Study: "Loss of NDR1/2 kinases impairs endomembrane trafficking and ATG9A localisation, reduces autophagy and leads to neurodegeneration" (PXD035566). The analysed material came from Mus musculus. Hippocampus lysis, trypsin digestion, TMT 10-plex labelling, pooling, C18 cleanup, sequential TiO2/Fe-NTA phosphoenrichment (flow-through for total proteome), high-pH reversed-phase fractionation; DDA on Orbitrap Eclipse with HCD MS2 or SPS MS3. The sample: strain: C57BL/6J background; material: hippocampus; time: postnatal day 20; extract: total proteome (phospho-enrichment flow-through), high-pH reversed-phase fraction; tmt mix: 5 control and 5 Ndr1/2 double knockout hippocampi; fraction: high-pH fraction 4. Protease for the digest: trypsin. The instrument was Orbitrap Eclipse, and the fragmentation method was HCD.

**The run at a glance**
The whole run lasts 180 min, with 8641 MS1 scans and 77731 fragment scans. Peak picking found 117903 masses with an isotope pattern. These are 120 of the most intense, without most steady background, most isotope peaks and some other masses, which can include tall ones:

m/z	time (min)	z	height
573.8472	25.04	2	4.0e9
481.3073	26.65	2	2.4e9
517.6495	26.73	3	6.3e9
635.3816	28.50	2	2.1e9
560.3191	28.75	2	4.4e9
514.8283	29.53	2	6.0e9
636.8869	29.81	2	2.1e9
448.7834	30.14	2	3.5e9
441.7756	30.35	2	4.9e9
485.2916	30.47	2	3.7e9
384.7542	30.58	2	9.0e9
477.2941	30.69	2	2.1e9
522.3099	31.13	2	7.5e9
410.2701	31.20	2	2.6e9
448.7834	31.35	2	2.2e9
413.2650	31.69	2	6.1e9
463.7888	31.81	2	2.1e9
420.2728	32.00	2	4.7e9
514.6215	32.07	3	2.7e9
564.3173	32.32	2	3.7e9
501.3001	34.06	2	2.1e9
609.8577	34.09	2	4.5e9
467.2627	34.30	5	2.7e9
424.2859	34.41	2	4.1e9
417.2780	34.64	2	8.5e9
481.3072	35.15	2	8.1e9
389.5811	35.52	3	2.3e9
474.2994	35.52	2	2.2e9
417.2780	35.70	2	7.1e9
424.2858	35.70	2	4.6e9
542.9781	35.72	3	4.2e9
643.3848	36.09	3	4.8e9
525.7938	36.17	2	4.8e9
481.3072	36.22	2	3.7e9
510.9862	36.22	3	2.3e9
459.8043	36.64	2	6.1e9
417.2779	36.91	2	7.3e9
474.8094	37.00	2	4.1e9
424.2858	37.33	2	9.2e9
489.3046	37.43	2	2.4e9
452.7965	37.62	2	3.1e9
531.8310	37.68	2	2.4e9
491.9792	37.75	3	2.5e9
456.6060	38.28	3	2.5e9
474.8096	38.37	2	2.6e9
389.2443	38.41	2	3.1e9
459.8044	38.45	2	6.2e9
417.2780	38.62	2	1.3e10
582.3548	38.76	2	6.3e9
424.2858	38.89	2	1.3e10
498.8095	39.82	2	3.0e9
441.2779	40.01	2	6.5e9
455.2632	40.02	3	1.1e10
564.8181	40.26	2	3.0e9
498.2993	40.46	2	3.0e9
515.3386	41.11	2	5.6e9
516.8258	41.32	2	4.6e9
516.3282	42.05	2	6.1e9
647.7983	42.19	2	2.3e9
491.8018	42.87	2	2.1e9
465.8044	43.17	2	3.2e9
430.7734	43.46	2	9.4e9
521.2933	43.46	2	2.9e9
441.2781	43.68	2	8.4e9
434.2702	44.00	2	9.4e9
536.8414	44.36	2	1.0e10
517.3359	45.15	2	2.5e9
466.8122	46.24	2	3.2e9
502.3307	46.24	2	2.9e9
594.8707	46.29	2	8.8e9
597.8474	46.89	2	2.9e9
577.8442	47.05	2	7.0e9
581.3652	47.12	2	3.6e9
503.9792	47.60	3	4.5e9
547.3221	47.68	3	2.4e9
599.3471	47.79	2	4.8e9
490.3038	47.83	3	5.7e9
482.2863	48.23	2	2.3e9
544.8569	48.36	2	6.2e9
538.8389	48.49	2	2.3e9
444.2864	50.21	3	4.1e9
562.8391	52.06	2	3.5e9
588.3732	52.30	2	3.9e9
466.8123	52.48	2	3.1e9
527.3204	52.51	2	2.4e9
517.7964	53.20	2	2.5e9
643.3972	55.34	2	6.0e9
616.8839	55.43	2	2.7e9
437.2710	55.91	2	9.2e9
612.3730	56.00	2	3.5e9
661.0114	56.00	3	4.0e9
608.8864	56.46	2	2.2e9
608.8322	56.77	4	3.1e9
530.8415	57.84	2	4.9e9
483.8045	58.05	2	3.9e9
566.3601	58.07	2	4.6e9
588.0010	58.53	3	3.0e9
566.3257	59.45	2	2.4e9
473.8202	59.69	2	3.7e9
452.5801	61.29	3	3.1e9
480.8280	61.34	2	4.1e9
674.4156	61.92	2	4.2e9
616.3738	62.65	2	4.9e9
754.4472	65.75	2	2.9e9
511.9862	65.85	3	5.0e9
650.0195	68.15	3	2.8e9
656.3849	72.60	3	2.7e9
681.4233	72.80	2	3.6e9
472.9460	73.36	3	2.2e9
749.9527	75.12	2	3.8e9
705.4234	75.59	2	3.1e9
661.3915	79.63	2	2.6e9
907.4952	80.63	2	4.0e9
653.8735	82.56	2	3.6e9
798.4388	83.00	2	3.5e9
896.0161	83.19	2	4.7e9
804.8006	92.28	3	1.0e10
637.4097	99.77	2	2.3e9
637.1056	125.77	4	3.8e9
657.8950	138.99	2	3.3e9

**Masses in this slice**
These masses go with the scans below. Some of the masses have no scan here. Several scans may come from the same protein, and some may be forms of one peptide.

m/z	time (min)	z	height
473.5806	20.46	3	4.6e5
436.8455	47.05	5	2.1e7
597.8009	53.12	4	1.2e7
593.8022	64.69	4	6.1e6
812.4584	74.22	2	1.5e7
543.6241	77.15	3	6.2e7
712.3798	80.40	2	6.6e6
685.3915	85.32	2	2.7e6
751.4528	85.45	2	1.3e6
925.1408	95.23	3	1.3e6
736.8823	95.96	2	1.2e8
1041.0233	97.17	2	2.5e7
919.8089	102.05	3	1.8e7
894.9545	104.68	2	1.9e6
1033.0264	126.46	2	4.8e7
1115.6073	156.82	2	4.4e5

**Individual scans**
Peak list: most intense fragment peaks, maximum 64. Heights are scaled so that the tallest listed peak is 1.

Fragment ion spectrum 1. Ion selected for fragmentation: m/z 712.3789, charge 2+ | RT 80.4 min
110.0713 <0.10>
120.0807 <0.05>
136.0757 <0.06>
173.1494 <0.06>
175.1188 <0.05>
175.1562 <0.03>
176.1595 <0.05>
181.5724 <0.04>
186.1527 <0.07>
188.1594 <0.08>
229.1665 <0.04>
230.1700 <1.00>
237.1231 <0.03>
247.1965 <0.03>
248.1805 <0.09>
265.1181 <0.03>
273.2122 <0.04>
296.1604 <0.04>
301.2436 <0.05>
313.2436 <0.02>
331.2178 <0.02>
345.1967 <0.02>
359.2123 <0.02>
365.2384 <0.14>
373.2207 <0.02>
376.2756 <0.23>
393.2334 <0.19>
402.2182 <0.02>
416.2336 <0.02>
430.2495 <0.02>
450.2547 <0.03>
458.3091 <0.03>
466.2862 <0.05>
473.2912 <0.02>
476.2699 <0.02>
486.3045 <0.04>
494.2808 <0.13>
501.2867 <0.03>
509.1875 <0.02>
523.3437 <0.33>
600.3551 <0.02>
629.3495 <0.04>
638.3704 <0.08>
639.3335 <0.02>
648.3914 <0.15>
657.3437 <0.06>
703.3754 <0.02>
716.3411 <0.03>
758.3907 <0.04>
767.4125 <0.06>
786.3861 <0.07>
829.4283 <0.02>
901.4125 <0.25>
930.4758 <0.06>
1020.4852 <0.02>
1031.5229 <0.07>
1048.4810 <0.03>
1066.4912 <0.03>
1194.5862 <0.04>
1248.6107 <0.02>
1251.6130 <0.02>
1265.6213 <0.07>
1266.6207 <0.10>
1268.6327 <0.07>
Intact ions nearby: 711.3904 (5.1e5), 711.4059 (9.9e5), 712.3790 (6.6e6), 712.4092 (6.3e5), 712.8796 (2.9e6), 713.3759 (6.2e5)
Peptide candidates:
1. [TMT6plex]-YTYEDFK[TMT6plex] [99%]
Assignments: 120.0807: imm(F); 136.0757: imm(Y); 230.1700: intact tag; 237.1231: int. TY-28; 265.1181: int. TY; 365.2384: a1; 376.2756: y1; 393.2334: b1; 466.2862: a2; 476.2699: b2-18; 494.2808: b2; 509.1875: int. TYED; 523.3437: y2; 629.3495: a3; 638.3704: y3; 639.3335: b3-18; 657.3437: b3; 703.3754: p-18^2; 758.3907: a4; 767.4125: y4; 786.3861: b4; 901.4125: b5; 930.4758: y5; 1020.4852: a6; 1031.5229: y6; 1048.4810: b6

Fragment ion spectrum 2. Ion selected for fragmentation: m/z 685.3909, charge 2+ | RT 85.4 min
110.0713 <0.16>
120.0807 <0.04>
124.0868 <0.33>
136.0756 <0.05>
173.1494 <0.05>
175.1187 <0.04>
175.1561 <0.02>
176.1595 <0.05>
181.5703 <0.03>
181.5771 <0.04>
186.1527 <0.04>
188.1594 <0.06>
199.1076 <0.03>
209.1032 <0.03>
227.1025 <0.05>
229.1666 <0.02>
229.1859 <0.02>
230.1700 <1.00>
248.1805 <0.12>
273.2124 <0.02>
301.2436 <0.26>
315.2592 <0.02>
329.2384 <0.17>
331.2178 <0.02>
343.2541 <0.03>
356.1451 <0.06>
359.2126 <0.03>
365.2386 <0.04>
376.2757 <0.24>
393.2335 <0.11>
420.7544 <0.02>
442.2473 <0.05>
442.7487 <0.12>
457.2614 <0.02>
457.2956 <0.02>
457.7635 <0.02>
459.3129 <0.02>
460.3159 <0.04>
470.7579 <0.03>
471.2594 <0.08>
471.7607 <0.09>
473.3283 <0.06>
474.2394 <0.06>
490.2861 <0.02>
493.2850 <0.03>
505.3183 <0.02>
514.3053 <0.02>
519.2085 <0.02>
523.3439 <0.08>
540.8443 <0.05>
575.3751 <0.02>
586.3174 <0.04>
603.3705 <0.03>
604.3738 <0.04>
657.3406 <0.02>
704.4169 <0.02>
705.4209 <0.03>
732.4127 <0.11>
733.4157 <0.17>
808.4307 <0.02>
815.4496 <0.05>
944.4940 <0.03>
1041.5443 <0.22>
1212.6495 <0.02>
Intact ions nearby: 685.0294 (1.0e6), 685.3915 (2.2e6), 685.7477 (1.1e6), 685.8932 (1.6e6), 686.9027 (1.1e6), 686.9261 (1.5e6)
Peptide candidates:
1. [TMT6plex]-VPEEYFK[TMT6plex] [95%]
Assignments: 120.0807: imm(F); 136.0756: imm(Y); 230.1700: intact tag; 301.2436: a1; 329.2384: b1; 356.1451: int. PEE; 376.2757: y1; 519.2085: int. PEEY; 523.3439: y2; 815.4496: y4; 944.4940: y5; 1041.5443: y6

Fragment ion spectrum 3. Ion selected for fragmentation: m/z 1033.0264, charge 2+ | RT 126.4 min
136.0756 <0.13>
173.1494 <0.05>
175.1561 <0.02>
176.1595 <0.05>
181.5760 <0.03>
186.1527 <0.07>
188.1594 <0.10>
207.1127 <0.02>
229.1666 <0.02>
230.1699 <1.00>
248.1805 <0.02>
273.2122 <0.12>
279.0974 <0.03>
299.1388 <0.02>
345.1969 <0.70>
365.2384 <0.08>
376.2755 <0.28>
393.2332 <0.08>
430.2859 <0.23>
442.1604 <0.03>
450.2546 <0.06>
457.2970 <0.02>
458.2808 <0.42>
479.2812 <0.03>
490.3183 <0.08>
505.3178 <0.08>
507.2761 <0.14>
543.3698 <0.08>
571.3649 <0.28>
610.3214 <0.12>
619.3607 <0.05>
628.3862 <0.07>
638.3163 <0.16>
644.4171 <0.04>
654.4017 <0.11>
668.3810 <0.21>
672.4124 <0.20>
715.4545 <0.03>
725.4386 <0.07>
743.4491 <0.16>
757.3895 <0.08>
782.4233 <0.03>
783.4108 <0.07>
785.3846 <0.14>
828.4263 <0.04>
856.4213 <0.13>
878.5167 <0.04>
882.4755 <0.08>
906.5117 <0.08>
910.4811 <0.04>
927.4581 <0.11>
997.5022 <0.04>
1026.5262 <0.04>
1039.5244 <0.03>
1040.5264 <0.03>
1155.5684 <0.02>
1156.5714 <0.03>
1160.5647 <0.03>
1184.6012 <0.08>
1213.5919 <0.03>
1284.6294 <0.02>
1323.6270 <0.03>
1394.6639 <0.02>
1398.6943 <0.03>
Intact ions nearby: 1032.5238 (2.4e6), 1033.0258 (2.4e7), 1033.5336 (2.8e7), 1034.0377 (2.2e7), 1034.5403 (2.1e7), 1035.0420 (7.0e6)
Peptide candidates:
1. [TMT6plex]-YGGMFAAVEGAYENK[TMT6plex] [99%]
Assignments: 136.0756: imm(Y); 230.1699: intact tag; 365.2384: a1; 376.2755: y1; 393.2332: b1; 450.2546: b2; 479.2812: a3; 490.3183: y2; 507.2761: b3; 610.3214: a4; 619.3607: y3; 638.3163: b4; 757.3895: a5; 782.4233: y4; 785.3846: b5; 828.4263: a6; 856.4213: b6; 910.4811: y6; 927.4581: b7; 1026.5262: b8; 1039.5244: y7; 1040.5264: y7 M+1; 1155.5684: b9; 1156.5714: b9 M+1
Likely co-fragmented peptide: [TMT6plex]-DLLTAYYDVDYEK[TMT6plex], 2+, precursor 1033.54. Ions: 458.2808: b2; 505.3178: y2; 571.3649: b3; 668.3810: y3; 672.4124: b4; 743.4491: b5; 783.4108: y4; 882.4755: y5; 906.5117: b6; 997.5022: y6; 1160.5647: y7; 1184.6012: b8; 1323.6270: y8; 1394.6639: y9; 1398.6943: b10

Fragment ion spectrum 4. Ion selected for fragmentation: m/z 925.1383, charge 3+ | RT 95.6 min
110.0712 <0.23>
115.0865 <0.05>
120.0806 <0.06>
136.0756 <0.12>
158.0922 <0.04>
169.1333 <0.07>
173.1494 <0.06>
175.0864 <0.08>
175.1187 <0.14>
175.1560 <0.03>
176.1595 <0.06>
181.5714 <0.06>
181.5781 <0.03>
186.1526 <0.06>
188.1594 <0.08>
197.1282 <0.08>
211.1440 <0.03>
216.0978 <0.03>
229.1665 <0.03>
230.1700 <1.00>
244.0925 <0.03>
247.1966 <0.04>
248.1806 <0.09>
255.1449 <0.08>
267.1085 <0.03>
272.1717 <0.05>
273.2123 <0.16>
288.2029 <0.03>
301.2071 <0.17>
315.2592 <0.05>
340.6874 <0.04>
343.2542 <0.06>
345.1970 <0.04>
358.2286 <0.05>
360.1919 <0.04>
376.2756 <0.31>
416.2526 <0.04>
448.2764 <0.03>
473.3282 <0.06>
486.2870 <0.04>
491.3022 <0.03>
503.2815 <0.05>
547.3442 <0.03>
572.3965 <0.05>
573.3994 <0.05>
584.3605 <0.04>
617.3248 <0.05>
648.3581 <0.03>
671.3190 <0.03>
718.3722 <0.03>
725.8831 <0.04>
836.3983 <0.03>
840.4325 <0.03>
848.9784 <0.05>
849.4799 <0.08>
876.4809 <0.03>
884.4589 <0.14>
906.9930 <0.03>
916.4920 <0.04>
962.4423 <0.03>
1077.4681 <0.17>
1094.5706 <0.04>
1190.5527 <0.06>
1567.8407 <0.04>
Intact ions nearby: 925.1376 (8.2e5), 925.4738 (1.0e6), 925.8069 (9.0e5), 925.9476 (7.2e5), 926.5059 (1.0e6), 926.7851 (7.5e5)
Peptide candidates:
1. [TMT6plex]-AW[Oxidation]NTEDDLPVYLARPGSAAQTPR [40%]
Assignments: 136.0756: imm(Y); 158.0922: y1-17; 175.1187: y1; 216.0978: int. GSA; 230.1700: intact tag; 255.1449: y2-17; 272.1717: y2; 273.2123: a1; 301.2071: b1; 360.1919: int. PVY; 503.2815: b2; 617.3248: b3; 718.3722: b4; 848.9784: y16^2; 849.4799: y16^2 M+1; 884.4589: y9; 962.4423: b6; 1077.4681: b7; 1094.5706: y11-17; 1190.5527: b8

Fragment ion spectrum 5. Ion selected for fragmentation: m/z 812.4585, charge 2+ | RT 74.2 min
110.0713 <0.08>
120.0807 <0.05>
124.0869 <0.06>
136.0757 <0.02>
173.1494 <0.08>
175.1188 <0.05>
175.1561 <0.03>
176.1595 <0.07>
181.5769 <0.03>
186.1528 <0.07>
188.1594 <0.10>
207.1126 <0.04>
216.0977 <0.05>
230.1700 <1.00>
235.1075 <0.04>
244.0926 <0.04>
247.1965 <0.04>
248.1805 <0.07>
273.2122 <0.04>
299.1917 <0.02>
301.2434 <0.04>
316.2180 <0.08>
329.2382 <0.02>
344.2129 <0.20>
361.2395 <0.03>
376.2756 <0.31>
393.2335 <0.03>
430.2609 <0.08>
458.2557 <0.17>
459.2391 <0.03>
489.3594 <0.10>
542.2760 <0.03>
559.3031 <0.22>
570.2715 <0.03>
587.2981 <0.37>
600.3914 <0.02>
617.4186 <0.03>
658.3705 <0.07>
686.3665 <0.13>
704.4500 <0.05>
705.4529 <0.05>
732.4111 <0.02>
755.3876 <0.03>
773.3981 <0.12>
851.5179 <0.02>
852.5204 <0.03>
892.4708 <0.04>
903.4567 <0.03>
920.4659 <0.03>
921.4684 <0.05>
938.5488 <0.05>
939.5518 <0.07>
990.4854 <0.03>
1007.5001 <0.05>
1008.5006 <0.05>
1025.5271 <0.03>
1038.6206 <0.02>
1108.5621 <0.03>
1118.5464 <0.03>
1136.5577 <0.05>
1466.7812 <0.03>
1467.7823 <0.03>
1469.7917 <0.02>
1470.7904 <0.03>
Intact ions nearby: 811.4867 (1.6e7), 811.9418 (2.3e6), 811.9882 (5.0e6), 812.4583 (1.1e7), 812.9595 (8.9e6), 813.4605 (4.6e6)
Peptide candidates:
1. [TMT6plex]-NNEVSFSQIK[TMT6plex] [99%]
Assignments: 120.0807: imm(F); 207.1126: int. SF-28; 216.0977: int. SQ; 230.1700: intact tag; 235.1075: int. SF; 244.0926: int. NE; 316.2180: a1; 344.2129: b1; 376.2756: y1; 430.2609: a2; 458.2557: b2; 489.3594: y2; 559.3031: a3; 570.2715: b3-17; 587.2981: b3; 600.3914: y3-17; 617.4186: y3; 658.3705: a4; 686.3665: b4; 704.4500: y4; 755.3876: b5-18; 773.3981: b5; 851.5179: y5; 892.4708: a6; 920.4659: b6; 938.5488: y6; 1007.5001: b7; 1008.5006: b7 M+1

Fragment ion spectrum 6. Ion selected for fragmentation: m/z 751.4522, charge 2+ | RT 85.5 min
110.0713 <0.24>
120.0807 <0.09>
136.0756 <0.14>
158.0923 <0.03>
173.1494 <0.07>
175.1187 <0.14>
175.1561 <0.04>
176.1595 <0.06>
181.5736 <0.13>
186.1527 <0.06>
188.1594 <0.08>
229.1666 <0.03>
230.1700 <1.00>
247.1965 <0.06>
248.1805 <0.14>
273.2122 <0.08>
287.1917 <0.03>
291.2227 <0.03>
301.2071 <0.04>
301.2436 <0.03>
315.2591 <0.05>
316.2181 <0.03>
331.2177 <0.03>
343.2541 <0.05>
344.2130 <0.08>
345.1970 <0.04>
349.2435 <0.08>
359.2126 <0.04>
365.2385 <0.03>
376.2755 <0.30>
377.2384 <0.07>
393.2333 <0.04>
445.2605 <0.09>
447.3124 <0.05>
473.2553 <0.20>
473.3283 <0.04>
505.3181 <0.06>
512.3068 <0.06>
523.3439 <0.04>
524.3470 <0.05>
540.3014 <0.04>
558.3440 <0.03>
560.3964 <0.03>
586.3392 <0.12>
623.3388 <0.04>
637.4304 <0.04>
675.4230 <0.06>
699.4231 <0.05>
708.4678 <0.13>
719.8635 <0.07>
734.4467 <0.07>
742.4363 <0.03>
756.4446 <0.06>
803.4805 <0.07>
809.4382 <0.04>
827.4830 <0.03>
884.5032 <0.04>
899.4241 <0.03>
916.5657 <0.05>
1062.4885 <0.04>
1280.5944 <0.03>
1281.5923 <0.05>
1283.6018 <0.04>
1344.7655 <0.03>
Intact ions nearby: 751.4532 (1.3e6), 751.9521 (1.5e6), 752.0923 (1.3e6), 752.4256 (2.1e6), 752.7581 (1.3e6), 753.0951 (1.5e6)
Peptide candidates:
1. [TMT6plex]-NELLGAGIEK[TMT6plex] [99%]
Assignments: 230.1700: intact tag; 316.2181: a1; 344.2130: b1; 376.2755: y1; 445.2605: a2; 473.2553: b2; 505.3181: y2; 558.3440: a3; 586.3392: b3; 675.4230: y4; 699.4231: b4; 756.4446: b5; 803.4805: y6; 827.4830: b6; 884.5032: b7; 916.5657: y7

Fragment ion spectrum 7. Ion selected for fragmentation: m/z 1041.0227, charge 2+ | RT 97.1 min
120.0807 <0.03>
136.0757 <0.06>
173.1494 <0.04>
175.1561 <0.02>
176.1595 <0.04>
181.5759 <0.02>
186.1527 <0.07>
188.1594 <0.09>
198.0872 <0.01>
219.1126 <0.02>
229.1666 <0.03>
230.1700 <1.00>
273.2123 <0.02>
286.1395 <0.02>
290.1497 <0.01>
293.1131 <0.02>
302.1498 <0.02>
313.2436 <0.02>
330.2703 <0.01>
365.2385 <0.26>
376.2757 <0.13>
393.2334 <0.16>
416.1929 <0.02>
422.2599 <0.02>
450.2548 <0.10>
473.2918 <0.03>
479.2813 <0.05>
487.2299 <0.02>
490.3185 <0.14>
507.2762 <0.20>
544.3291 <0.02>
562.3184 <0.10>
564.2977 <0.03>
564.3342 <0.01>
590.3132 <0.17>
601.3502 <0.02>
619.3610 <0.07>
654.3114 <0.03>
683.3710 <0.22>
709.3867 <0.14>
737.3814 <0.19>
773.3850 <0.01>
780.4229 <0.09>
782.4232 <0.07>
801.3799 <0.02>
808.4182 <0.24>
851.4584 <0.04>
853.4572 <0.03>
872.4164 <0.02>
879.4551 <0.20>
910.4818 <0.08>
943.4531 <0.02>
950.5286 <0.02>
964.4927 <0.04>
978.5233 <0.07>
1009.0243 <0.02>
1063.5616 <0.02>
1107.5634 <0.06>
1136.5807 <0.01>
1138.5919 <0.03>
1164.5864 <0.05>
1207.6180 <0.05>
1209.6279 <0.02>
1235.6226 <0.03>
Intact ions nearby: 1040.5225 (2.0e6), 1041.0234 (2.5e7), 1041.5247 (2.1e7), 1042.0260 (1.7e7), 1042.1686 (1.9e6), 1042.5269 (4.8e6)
Compared with scan 3, this peptide measures about 15.99 Da heavier. The peaks in common include scan 3's b1, b2, b3, y1, y2, y3, y4 and y6. Moved by the same mass: scan 3's b4 to 654.3114, b5 to 801.3799, b6 to 872.4164, b7 to 943.4531.
Peptide candidates:
1. [TMT6plex]-YGGM[Oxidation]FAAVEGAYENK[TMT6plex] [99%]
Assignments: 120.0807: imm(F); 136.0757: imm(Y); 230.1700: intact tag; 286.1395: int. VEG; 290.1497: int. FAA; 365.2385: a1; 376.2757: y1; 393.2334: b1; 422.2599: a2; 450.2548: b2; 473.2918: y2-17; 479.2813: a3; 490.3185: y2; 507.2762: b3; 590.3132: b4-64; 601.3502: y3-18; 619.3610: y3; 654.3114: b4; 737.3814: b5-64; 773.3850: a5; 782.4232: y4; 801.3799: b5; 808.4182: b6-64; 853.4572: y5; 872.4164: b6; 879.4551: b7-64; 910.4818: y6; 943.4531: b7; 978.5233: b8-64; 1009.0243: p-64^2; 1107.5634: b9-64; 1138.5919: y8; 1164.5864: b10-64; 1209.6279: y9; 1235.6226: b11-64

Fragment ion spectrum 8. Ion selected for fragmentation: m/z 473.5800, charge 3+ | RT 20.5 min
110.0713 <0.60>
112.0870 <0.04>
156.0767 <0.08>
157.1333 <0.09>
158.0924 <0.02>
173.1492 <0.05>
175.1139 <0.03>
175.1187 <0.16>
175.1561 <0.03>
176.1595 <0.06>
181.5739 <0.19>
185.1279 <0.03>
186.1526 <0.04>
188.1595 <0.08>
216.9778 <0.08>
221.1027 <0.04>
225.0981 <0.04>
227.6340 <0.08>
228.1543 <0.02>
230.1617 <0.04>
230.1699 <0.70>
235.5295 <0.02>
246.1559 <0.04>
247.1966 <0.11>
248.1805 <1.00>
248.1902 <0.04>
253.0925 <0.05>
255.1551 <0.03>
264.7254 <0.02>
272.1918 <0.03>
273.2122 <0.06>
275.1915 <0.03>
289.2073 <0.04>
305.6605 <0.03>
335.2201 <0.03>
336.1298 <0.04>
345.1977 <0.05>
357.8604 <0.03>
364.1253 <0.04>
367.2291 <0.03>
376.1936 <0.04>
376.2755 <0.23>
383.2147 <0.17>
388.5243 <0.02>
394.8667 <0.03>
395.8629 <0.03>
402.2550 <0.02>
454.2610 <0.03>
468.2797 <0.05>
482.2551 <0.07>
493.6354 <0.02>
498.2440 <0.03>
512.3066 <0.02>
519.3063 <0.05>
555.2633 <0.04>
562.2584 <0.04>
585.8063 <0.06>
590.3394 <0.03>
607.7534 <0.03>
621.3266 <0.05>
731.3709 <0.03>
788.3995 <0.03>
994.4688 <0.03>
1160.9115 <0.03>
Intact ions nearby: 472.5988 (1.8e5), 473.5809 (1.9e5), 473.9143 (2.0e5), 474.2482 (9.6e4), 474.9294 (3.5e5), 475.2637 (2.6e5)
Peptide candidates: no peptide assigned

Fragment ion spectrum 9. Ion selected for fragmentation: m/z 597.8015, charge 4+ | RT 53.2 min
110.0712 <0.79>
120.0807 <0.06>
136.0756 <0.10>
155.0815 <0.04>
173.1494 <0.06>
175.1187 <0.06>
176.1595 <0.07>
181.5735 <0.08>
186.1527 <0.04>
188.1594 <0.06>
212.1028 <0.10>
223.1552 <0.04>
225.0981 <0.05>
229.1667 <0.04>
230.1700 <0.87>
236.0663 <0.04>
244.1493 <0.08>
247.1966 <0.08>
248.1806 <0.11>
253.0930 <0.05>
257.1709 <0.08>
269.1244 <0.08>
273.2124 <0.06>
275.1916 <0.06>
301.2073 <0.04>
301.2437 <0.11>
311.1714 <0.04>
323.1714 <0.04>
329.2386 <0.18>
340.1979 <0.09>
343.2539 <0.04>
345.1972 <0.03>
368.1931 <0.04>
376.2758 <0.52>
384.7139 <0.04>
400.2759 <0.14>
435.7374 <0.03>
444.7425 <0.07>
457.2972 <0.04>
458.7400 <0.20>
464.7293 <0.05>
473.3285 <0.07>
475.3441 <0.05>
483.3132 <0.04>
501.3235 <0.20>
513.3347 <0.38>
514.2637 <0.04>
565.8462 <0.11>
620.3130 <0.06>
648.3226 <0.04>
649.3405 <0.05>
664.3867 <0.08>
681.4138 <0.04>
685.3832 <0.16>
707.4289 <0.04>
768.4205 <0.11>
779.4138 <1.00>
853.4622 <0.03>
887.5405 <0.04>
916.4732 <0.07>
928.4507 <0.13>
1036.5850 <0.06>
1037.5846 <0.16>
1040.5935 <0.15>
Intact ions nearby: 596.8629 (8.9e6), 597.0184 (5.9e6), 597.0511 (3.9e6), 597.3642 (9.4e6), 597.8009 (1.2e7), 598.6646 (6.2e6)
Peptide candidates:
1. [TMT6plex]-VATYDHIGPNVC[Carbamidomethyl]M[Oxidation]GDHK[TMT6plex] [99%]
Assignments: 110.0712: imm(H); 136.0756: imm(Y); 155.0815: int. GP; 212.1028: int. PN; 225.0981: int. DH-28; 230.1700: intact tag; 253.0930: int. DH; 257.1709: y2^2; 269.1244: int. GPN; 301.2437: a1; 311.1714: int. PNV; 329.2386: b1; 368.1931: int. GPNV; 376.2758: y1; 400.2759: b2; 458.7400: b6^2; 473.3285: a3; 483.3132: b3-18; 501.3235: b3; 513.3347: y2; 649.3405: b10^2; 664.3867: b4; 685.3832: y4; 768.4205: y5-64; 779.4138: b5; 916.4732: b6; 928.4507: y6-64

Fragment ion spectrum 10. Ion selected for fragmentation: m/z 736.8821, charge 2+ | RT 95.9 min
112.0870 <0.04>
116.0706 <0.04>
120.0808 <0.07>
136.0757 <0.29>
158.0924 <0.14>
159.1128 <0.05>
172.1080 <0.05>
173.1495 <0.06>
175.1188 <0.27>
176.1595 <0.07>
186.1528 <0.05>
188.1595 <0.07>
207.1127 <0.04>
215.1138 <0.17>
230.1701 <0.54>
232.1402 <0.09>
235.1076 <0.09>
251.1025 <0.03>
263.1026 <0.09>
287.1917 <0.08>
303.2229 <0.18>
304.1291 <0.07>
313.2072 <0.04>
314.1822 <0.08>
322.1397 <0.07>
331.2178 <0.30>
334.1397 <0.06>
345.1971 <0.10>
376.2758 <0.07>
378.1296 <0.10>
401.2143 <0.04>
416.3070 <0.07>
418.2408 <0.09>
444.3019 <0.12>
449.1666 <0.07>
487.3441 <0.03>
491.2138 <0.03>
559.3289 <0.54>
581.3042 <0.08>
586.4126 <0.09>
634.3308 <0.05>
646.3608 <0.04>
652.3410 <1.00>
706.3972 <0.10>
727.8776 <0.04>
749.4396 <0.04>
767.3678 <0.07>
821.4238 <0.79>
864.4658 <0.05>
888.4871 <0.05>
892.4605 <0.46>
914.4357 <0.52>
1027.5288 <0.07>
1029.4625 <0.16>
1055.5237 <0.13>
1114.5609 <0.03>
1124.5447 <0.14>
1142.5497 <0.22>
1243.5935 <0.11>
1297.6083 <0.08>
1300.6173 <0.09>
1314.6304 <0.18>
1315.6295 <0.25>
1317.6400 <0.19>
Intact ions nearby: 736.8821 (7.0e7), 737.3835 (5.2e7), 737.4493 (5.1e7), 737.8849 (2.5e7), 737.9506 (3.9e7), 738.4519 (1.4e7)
Peptide candidates:
1. [TMT6plex]-TIDFDAYSVGR [99%]
Assignments: 112.0870: imm(R-17); 120.0808: imm(F); 136.0757: imm(Y); 158.0924: y1-17; 175.1188: y1; 207.1127: int. AY-28; 215.1138: y2-17; 230.1701: intact tag; 232.1402: y2; 235.1076: int. AY; 251.1025: int. YS; 263.1026: int. DF; 303.2229: a1; 304.1291: int. AYS-18; 314.1822: y3-17; 322.1397: int. AYS; 331.2178: b1; 334.1397: int. FDA; 378.1296: int. DFD; 401.2143: y4-17; 416.3070: a2; 418.2408: y4; 444.3019: b2; 449.1666: int. DFDA; 491.2138: int. IDFD; 559.3289: b3; 581.3042: y5; 634.3308: y6-18; 652.3410: y6; 706.3972: b4; 727.8776: p-18^2; 767.3678: y7; 821.4238: b5; 864.4658: a6; 892.4605: b6; 914.4357: y8; 1027.5288: a7; 1029.4625: y9; 1055.5237: b7; 1114.5609: a8; 1124.5447: b8-18; 1142.5497: b8

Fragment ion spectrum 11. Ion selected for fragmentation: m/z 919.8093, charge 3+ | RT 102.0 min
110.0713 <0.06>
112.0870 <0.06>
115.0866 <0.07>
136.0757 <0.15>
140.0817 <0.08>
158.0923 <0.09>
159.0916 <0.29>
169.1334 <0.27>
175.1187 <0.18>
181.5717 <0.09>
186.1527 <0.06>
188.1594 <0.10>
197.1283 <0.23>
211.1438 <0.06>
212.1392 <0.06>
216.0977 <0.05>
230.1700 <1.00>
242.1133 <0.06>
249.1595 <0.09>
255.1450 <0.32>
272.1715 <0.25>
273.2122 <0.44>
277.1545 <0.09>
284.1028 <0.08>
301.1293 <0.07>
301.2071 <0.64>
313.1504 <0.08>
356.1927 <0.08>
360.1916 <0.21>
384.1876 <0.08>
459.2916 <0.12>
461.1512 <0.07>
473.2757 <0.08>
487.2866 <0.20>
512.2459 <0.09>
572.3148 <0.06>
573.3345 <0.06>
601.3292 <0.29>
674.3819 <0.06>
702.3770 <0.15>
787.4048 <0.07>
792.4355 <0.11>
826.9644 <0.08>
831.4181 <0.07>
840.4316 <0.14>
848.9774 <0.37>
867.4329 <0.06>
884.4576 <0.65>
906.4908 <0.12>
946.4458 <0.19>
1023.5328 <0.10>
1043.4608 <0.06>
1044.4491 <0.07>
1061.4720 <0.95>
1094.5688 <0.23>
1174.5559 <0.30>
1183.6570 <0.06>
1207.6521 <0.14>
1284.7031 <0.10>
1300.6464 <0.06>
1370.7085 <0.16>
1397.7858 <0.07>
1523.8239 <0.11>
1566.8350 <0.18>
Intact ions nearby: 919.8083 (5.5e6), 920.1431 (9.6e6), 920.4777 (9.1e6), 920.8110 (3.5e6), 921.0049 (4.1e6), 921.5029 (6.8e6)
Peptide candidates:
1. [TMT6plex]-AWNTEDDLPVYLARPGSAAQTPR [99%]
Assignments: 112.0870: imm(R-17); 136.0757: imm(Y); 158.0923: y1-17; 159.0916: imm(W); 169.1334: int. PV-28; 175.1187: y1; 197.1283: int. PV; 211.1438: int. LP; 216.0977: int. NT; 230.1700: intact tag; 242.1133: int. PGS; 249.1595: int. YL-28; 255.1450: y2-17; 272.1715: y2; 273.2122: a1; 277.1545: int. YL; 301.1293: int. WN; 301.2071: b1; 313.1504: int. PGSA; 356.1927: y3-17; 360.1916: int. PVY; 384.1876: int. PGSAA; 459.2916: a2; 461.1512: int. TEDD; 473.2757: int. LPVY; 487.2866: b2; 512.2459: int. PGSAAQ; 572.3148: y5; 573.3345: a3; 601.3292: b3; 674.3819: a4; 702.3770: b4; 787.4048: y8; 792.4355: y15^2; 831.4181: b5; 848.9774: y16^2; 867.4329: y9-17; 884.4576: y9; 906.4908: y17^2; 946.4458: b6; 1023.5328: y10-17; 1043.4608: b7-18; 1044.4491: b7-17; 1061.4720: b7; 1094.5688: y11-17; 1174.5559: b8; 1207.6521: y12-17; 1370.7085: y13-17; 1566.8350: y15-17

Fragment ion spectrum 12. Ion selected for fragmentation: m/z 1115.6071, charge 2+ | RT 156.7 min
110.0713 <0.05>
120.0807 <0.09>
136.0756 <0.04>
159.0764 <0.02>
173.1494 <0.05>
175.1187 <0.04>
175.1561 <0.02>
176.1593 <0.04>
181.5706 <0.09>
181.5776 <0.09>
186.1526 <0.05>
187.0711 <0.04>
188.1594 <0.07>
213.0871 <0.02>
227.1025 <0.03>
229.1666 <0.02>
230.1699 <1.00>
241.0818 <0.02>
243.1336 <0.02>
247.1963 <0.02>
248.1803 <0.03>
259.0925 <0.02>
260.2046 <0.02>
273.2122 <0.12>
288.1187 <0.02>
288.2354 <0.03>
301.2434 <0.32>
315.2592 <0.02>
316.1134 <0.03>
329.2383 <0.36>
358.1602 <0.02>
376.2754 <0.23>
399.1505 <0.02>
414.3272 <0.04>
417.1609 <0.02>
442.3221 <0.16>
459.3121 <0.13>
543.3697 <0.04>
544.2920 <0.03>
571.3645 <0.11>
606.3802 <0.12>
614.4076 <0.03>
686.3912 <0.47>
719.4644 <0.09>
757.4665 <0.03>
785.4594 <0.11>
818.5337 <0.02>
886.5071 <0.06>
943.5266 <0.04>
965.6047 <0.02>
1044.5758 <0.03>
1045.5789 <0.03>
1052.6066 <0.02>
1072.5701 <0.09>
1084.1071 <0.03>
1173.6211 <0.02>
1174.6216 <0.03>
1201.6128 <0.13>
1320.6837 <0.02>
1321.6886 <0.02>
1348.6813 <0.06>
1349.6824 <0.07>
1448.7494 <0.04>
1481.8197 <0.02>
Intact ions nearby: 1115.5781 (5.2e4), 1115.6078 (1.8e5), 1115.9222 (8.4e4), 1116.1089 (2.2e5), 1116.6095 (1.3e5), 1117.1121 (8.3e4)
Peptide candidates:
1. [TMT6plex]-VLEDVTGEEFVLFM[Oxidation]K[TMT6plex] [99%]
Assignments: 120.0807: imm(F); 159.0764: int. TG; 187.0711: int. GE; 230.1699: intact tag; 241.0818: int. EE-18; 243.1336: int. LE; 259.0925: int. EE; 288.1187: int. TGE; 301.2434: a1; 316.1134: int. GEE; 329.2383: b1; 358.1602: int. LED; 376.2754: y1; 414.3272: a2; 417.1609: int. TGEE; 442.3221: b2; 459.3121: y2-64; 543.3697: a3; 571.3645: b3; 606.3802: y3-64; 686.3912: b4; 719.4644: y4-64; 757.4665: a5; 785.4594: b5; 818.5337: y5-64; 886.5071: b6; 943.5266: b7; 965.6047: y6-64; 1044.5758: a8; 1045.5789: a8 M+1; 1072.5701: b8; 1173.6211: a9; 1201.6128: b9; 1320.6837: a10; 1321.6886: a10 M+1; 1348.6813: b10; 1349.6824: b10 M+1

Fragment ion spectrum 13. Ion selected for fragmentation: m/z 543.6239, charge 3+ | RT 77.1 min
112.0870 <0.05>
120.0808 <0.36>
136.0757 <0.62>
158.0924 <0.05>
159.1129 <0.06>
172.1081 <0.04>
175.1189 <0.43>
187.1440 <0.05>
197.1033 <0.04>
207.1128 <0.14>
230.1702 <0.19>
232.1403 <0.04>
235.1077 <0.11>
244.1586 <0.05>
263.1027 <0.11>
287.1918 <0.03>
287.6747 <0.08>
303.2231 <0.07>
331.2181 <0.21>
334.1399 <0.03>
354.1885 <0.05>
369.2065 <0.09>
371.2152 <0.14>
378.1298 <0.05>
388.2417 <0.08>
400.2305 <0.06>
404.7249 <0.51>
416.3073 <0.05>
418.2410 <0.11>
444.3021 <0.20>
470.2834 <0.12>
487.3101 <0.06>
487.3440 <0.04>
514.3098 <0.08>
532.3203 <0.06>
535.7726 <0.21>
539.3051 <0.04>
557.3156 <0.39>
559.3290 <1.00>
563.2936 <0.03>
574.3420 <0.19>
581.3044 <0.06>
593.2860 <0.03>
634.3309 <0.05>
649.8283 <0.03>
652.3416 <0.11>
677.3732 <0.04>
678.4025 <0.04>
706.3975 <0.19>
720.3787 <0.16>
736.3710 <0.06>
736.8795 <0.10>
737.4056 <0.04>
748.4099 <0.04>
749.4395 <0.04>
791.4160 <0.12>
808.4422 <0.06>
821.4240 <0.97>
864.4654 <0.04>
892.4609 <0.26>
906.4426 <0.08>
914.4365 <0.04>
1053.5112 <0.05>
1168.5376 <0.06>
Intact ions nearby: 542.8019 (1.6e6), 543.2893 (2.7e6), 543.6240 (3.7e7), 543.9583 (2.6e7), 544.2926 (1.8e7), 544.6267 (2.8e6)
Compared with scan 10, this peptide measures about 156.10 Da heavier. Shared peaks include that scan's b1, b2, b3, b4, b5, b6 and y1. Moved by the same mass: scan 10's y2 to 388.2417 (y3 here), y4 to 574.3420 (y5 here), y5 to 737.4056 (y6 here), y6 to 808.4422 (y7 here).
Peptide candidates:
1. [TMT6plex]-TIDFDAYSVGRR [99%]
Assignments: 112.0870: imm(R-17); 120.0808: imm(F); 136.0757: imm(Y); 158.0924: y1-17; 175.1189: y1; 207.1128: int. AY-28; 230.1702: intact tag; 235.1077: int. AY; 244.1586: y4^2; 263.1027: int. DF; 287.6747: y5^2; 303.2231: a1; 331.2181: b1; 334.1399: int. FDA; 369.2065: y6^2; 371.2152: y3-17; 378.1298: int. DFD; 388.2417: y3; 400.2305: int. SVGR; 404.7249: y7^2; 416.3073: a2; 444.3021: b2; 470.2834: y4-17; 487.3101: y4; 535.7726: y9^2; 557.3156: y5-17; 559.3290: b3; 574.3420: y5; 593.2860: y10^2; 649.8283: y11^2; 678.4025: a4; 706.3975: b4; 720.3787: y6-17; 737.4056: y6; 791.4160: y7-17; 808.4422: y7; 821.4240: b5; 864.4654: a6; 892.4609: b6; 906.4426: y8-17; 1053.5112: y9-17; 1168.5376: y10-17

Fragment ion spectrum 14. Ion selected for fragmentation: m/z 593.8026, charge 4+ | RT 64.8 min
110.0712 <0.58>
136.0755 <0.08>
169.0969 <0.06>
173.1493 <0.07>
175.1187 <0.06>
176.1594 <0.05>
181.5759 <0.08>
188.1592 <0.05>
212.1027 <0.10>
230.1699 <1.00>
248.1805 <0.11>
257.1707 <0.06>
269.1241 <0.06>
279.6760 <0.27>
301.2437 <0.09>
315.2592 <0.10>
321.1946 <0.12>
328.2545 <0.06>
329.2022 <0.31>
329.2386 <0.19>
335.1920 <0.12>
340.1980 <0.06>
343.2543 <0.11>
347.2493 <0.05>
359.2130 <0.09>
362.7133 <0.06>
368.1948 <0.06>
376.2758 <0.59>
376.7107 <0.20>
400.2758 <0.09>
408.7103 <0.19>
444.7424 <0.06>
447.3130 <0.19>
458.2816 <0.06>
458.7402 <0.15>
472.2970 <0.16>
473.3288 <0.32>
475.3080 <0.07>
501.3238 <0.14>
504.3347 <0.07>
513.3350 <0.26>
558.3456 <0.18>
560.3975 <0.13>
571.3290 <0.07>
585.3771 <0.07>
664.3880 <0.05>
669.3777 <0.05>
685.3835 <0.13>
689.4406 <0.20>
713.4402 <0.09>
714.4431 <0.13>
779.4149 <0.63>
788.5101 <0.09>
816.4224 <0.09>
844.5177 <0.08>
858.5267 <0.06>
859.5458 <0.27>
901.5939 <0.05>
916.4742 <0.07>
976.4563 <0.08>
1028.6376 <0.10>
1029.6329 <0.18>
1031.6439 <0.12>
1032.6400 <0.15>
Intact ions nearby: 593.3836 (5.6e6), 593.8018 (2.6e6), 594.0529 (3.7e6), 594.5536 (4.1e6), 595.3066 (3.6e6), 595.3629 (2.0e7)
Relative to scan 9, the neutral mass is about 16.00 Da lighter. Recurring here: scan 9's b4, b5, b6, b6^2, y1, y2, y2^2 and y4.
Peptide candidates:
1. [TMT6plex]-VATYDHIGPNVC[Carbamidomethyl]MGDHK[TMT6plex] [99%]
Assignments: 110.0712: imm(H); 136.0755: imm(Y); 230.1699: intact tag; 257.1707: y2^2; 269.1241: int. GPN; 301.2437: a1; 329.2386: b1; 368.1948: int. GPNV; 376.2758: y1; 400.2758: b2; 458.7402: b6^2; 473.3288: a3; 501.3238: b3; 513.3350: y2; 664.3880: b4; 685.3835: y4; 779.4149: b5; 816.4224: y5; 916.4742: b6; 976.4563: y6

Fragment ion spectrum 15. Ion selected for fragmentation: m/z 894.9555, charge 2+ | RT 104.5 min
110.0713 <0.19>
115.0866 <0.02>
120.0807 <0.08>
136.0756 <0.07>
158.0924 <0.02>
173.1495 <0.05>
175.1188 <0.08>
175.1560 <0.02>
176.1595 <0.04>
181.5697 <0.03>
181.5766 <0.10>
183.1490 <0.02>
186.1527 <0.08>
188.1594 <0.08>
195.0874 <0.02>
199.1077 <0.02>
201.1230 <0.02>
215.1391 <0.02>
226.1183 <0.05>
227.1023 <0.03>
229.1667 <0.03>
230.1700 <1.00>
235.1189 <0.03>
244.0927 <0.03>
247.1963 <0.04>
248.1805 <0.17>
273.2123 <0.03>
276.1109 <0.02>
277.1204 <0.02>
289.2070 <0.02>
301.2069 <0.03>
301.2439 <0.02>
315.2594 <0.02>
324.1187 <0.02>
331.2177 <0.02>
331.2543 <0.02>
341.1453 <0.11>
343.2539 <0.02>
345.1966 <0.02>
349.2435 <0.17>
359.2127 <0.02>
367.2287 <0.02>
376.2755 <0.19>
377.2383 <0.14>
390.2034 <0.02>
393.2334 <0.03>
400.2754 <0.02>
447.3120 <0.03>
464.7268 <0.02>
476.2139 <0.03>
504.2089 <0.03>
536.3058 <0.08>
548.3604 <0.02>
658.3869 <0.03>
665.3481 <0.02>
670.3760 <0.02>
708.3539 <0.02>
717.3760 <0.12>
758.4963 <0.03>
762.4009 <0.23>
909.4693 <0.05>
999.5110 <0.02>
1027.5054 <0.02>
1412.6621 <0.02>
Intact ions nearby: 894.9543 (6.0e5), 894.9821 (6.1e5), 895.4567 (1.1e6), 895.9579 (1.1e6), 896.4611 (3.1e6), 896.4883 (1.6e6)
Peptide candidates:
1. [TMT6plex]-FPQDYFPEC[Carbamidomethyl]K[TMT6plex] [99%]
Assignments: 120.0807: imm(F); 136.0756: imm(Y); 230.1700: intact tag; 341.1453: int. PQD; 349.2435: a1; 376.2755: y1; 377.2383: b1; 504.2089: int. PQDY; 536.3058: y2; 665.3481: y3; 717.3760: b4; 762.4009: y4; 909.4693: y5; 999.5110: a6; 1027.5054: b6; 1412.6621: y9

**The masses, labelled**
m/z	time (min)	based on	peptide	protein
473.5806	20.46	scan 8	unknown	-
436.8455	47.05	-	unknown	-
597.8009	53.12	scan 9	[TMT6plex]-VATYDHIGPNVC[Carbamidomethyl]M[Oxidation]GDHK[TMT6plex]	Inpp5a
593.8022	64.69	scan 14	[TMT6plex]-VATYDHIGPNVC[Carbamidomethyl]MGDHK[TMT6plex]	Inpp5a
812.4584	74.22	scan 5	[TMT6plex]-NNEVSFSQIK[TMT6plex]	Ptprj
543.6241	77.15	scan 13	[TMT6plex]-TIDFDAYSVGRR	Crmp1
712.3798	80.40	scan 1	[TMT6plex]-YTYEDFK[TMT6plex]	Ptprj
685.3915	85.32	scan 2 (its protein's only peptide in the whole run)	[TMT6plex]-VPEEYFK[TMT6plex]	Ccnyl1 (rests on one peptide)
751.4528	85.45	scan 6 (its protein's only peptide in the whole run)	[TMT6plex]-NELLGAGIEK[TMT6plex]	Fzr1 (rests on one peptide)
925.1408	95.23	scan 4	[TMT6plex]-AW[Oxidation]NTEDDLPVYLARPGSAAQTPR (only a guess)	Crmp1, if the peptide is right
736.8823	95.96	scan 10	[TMT6plex]-TIDFDAYSVGR	Crmp1
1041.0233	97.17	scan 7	[TMT6plex]-YGGM[Oxidation]FAAVEGAYENK[TMT6plex]	Crmp1
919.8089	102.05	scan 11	[TMT6plex]-AWNTEDDLPVYLARPGSAAQTPR	Crmp1
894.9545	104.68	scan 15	[TMT6plex]-FPQDYFPEC[Carbamidomethyl]K[TMT6plex]	Inpp5a
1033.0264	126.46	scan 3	[TMT6plex]-YGGMFAAVEGAYENK[TMT6plex]	Crmp1
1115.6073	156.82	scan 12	[TMT6plex]-VLEDVTGEEFVLFM[Oxidation]K[TMT6plex]	Api5

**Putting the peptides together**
- Scans 1 and 5: 2 peptides of Receptor-type tyrosine-protein phosphatase eta (Ptprj, Q64455). These scans cover residues 770-776 and 906-915 of its 1238 residues.
- Scans 3, 7, 10, 11 and 13: 4 peptides of Dihydropyrimidinase-related protein 1 (Crmp1, Q6P1J1). These scans cover residues 7-29 and 32-58 of its 686 residues. Scan 4 may belong here too.
- Scans 9, 14 and 15: 2 peptides of Inositol polyphosphate-5-phosphatase A (Inpp5a, Q7TNC9). These scans cover residues 151-160 and 370-386 of its 412 residues.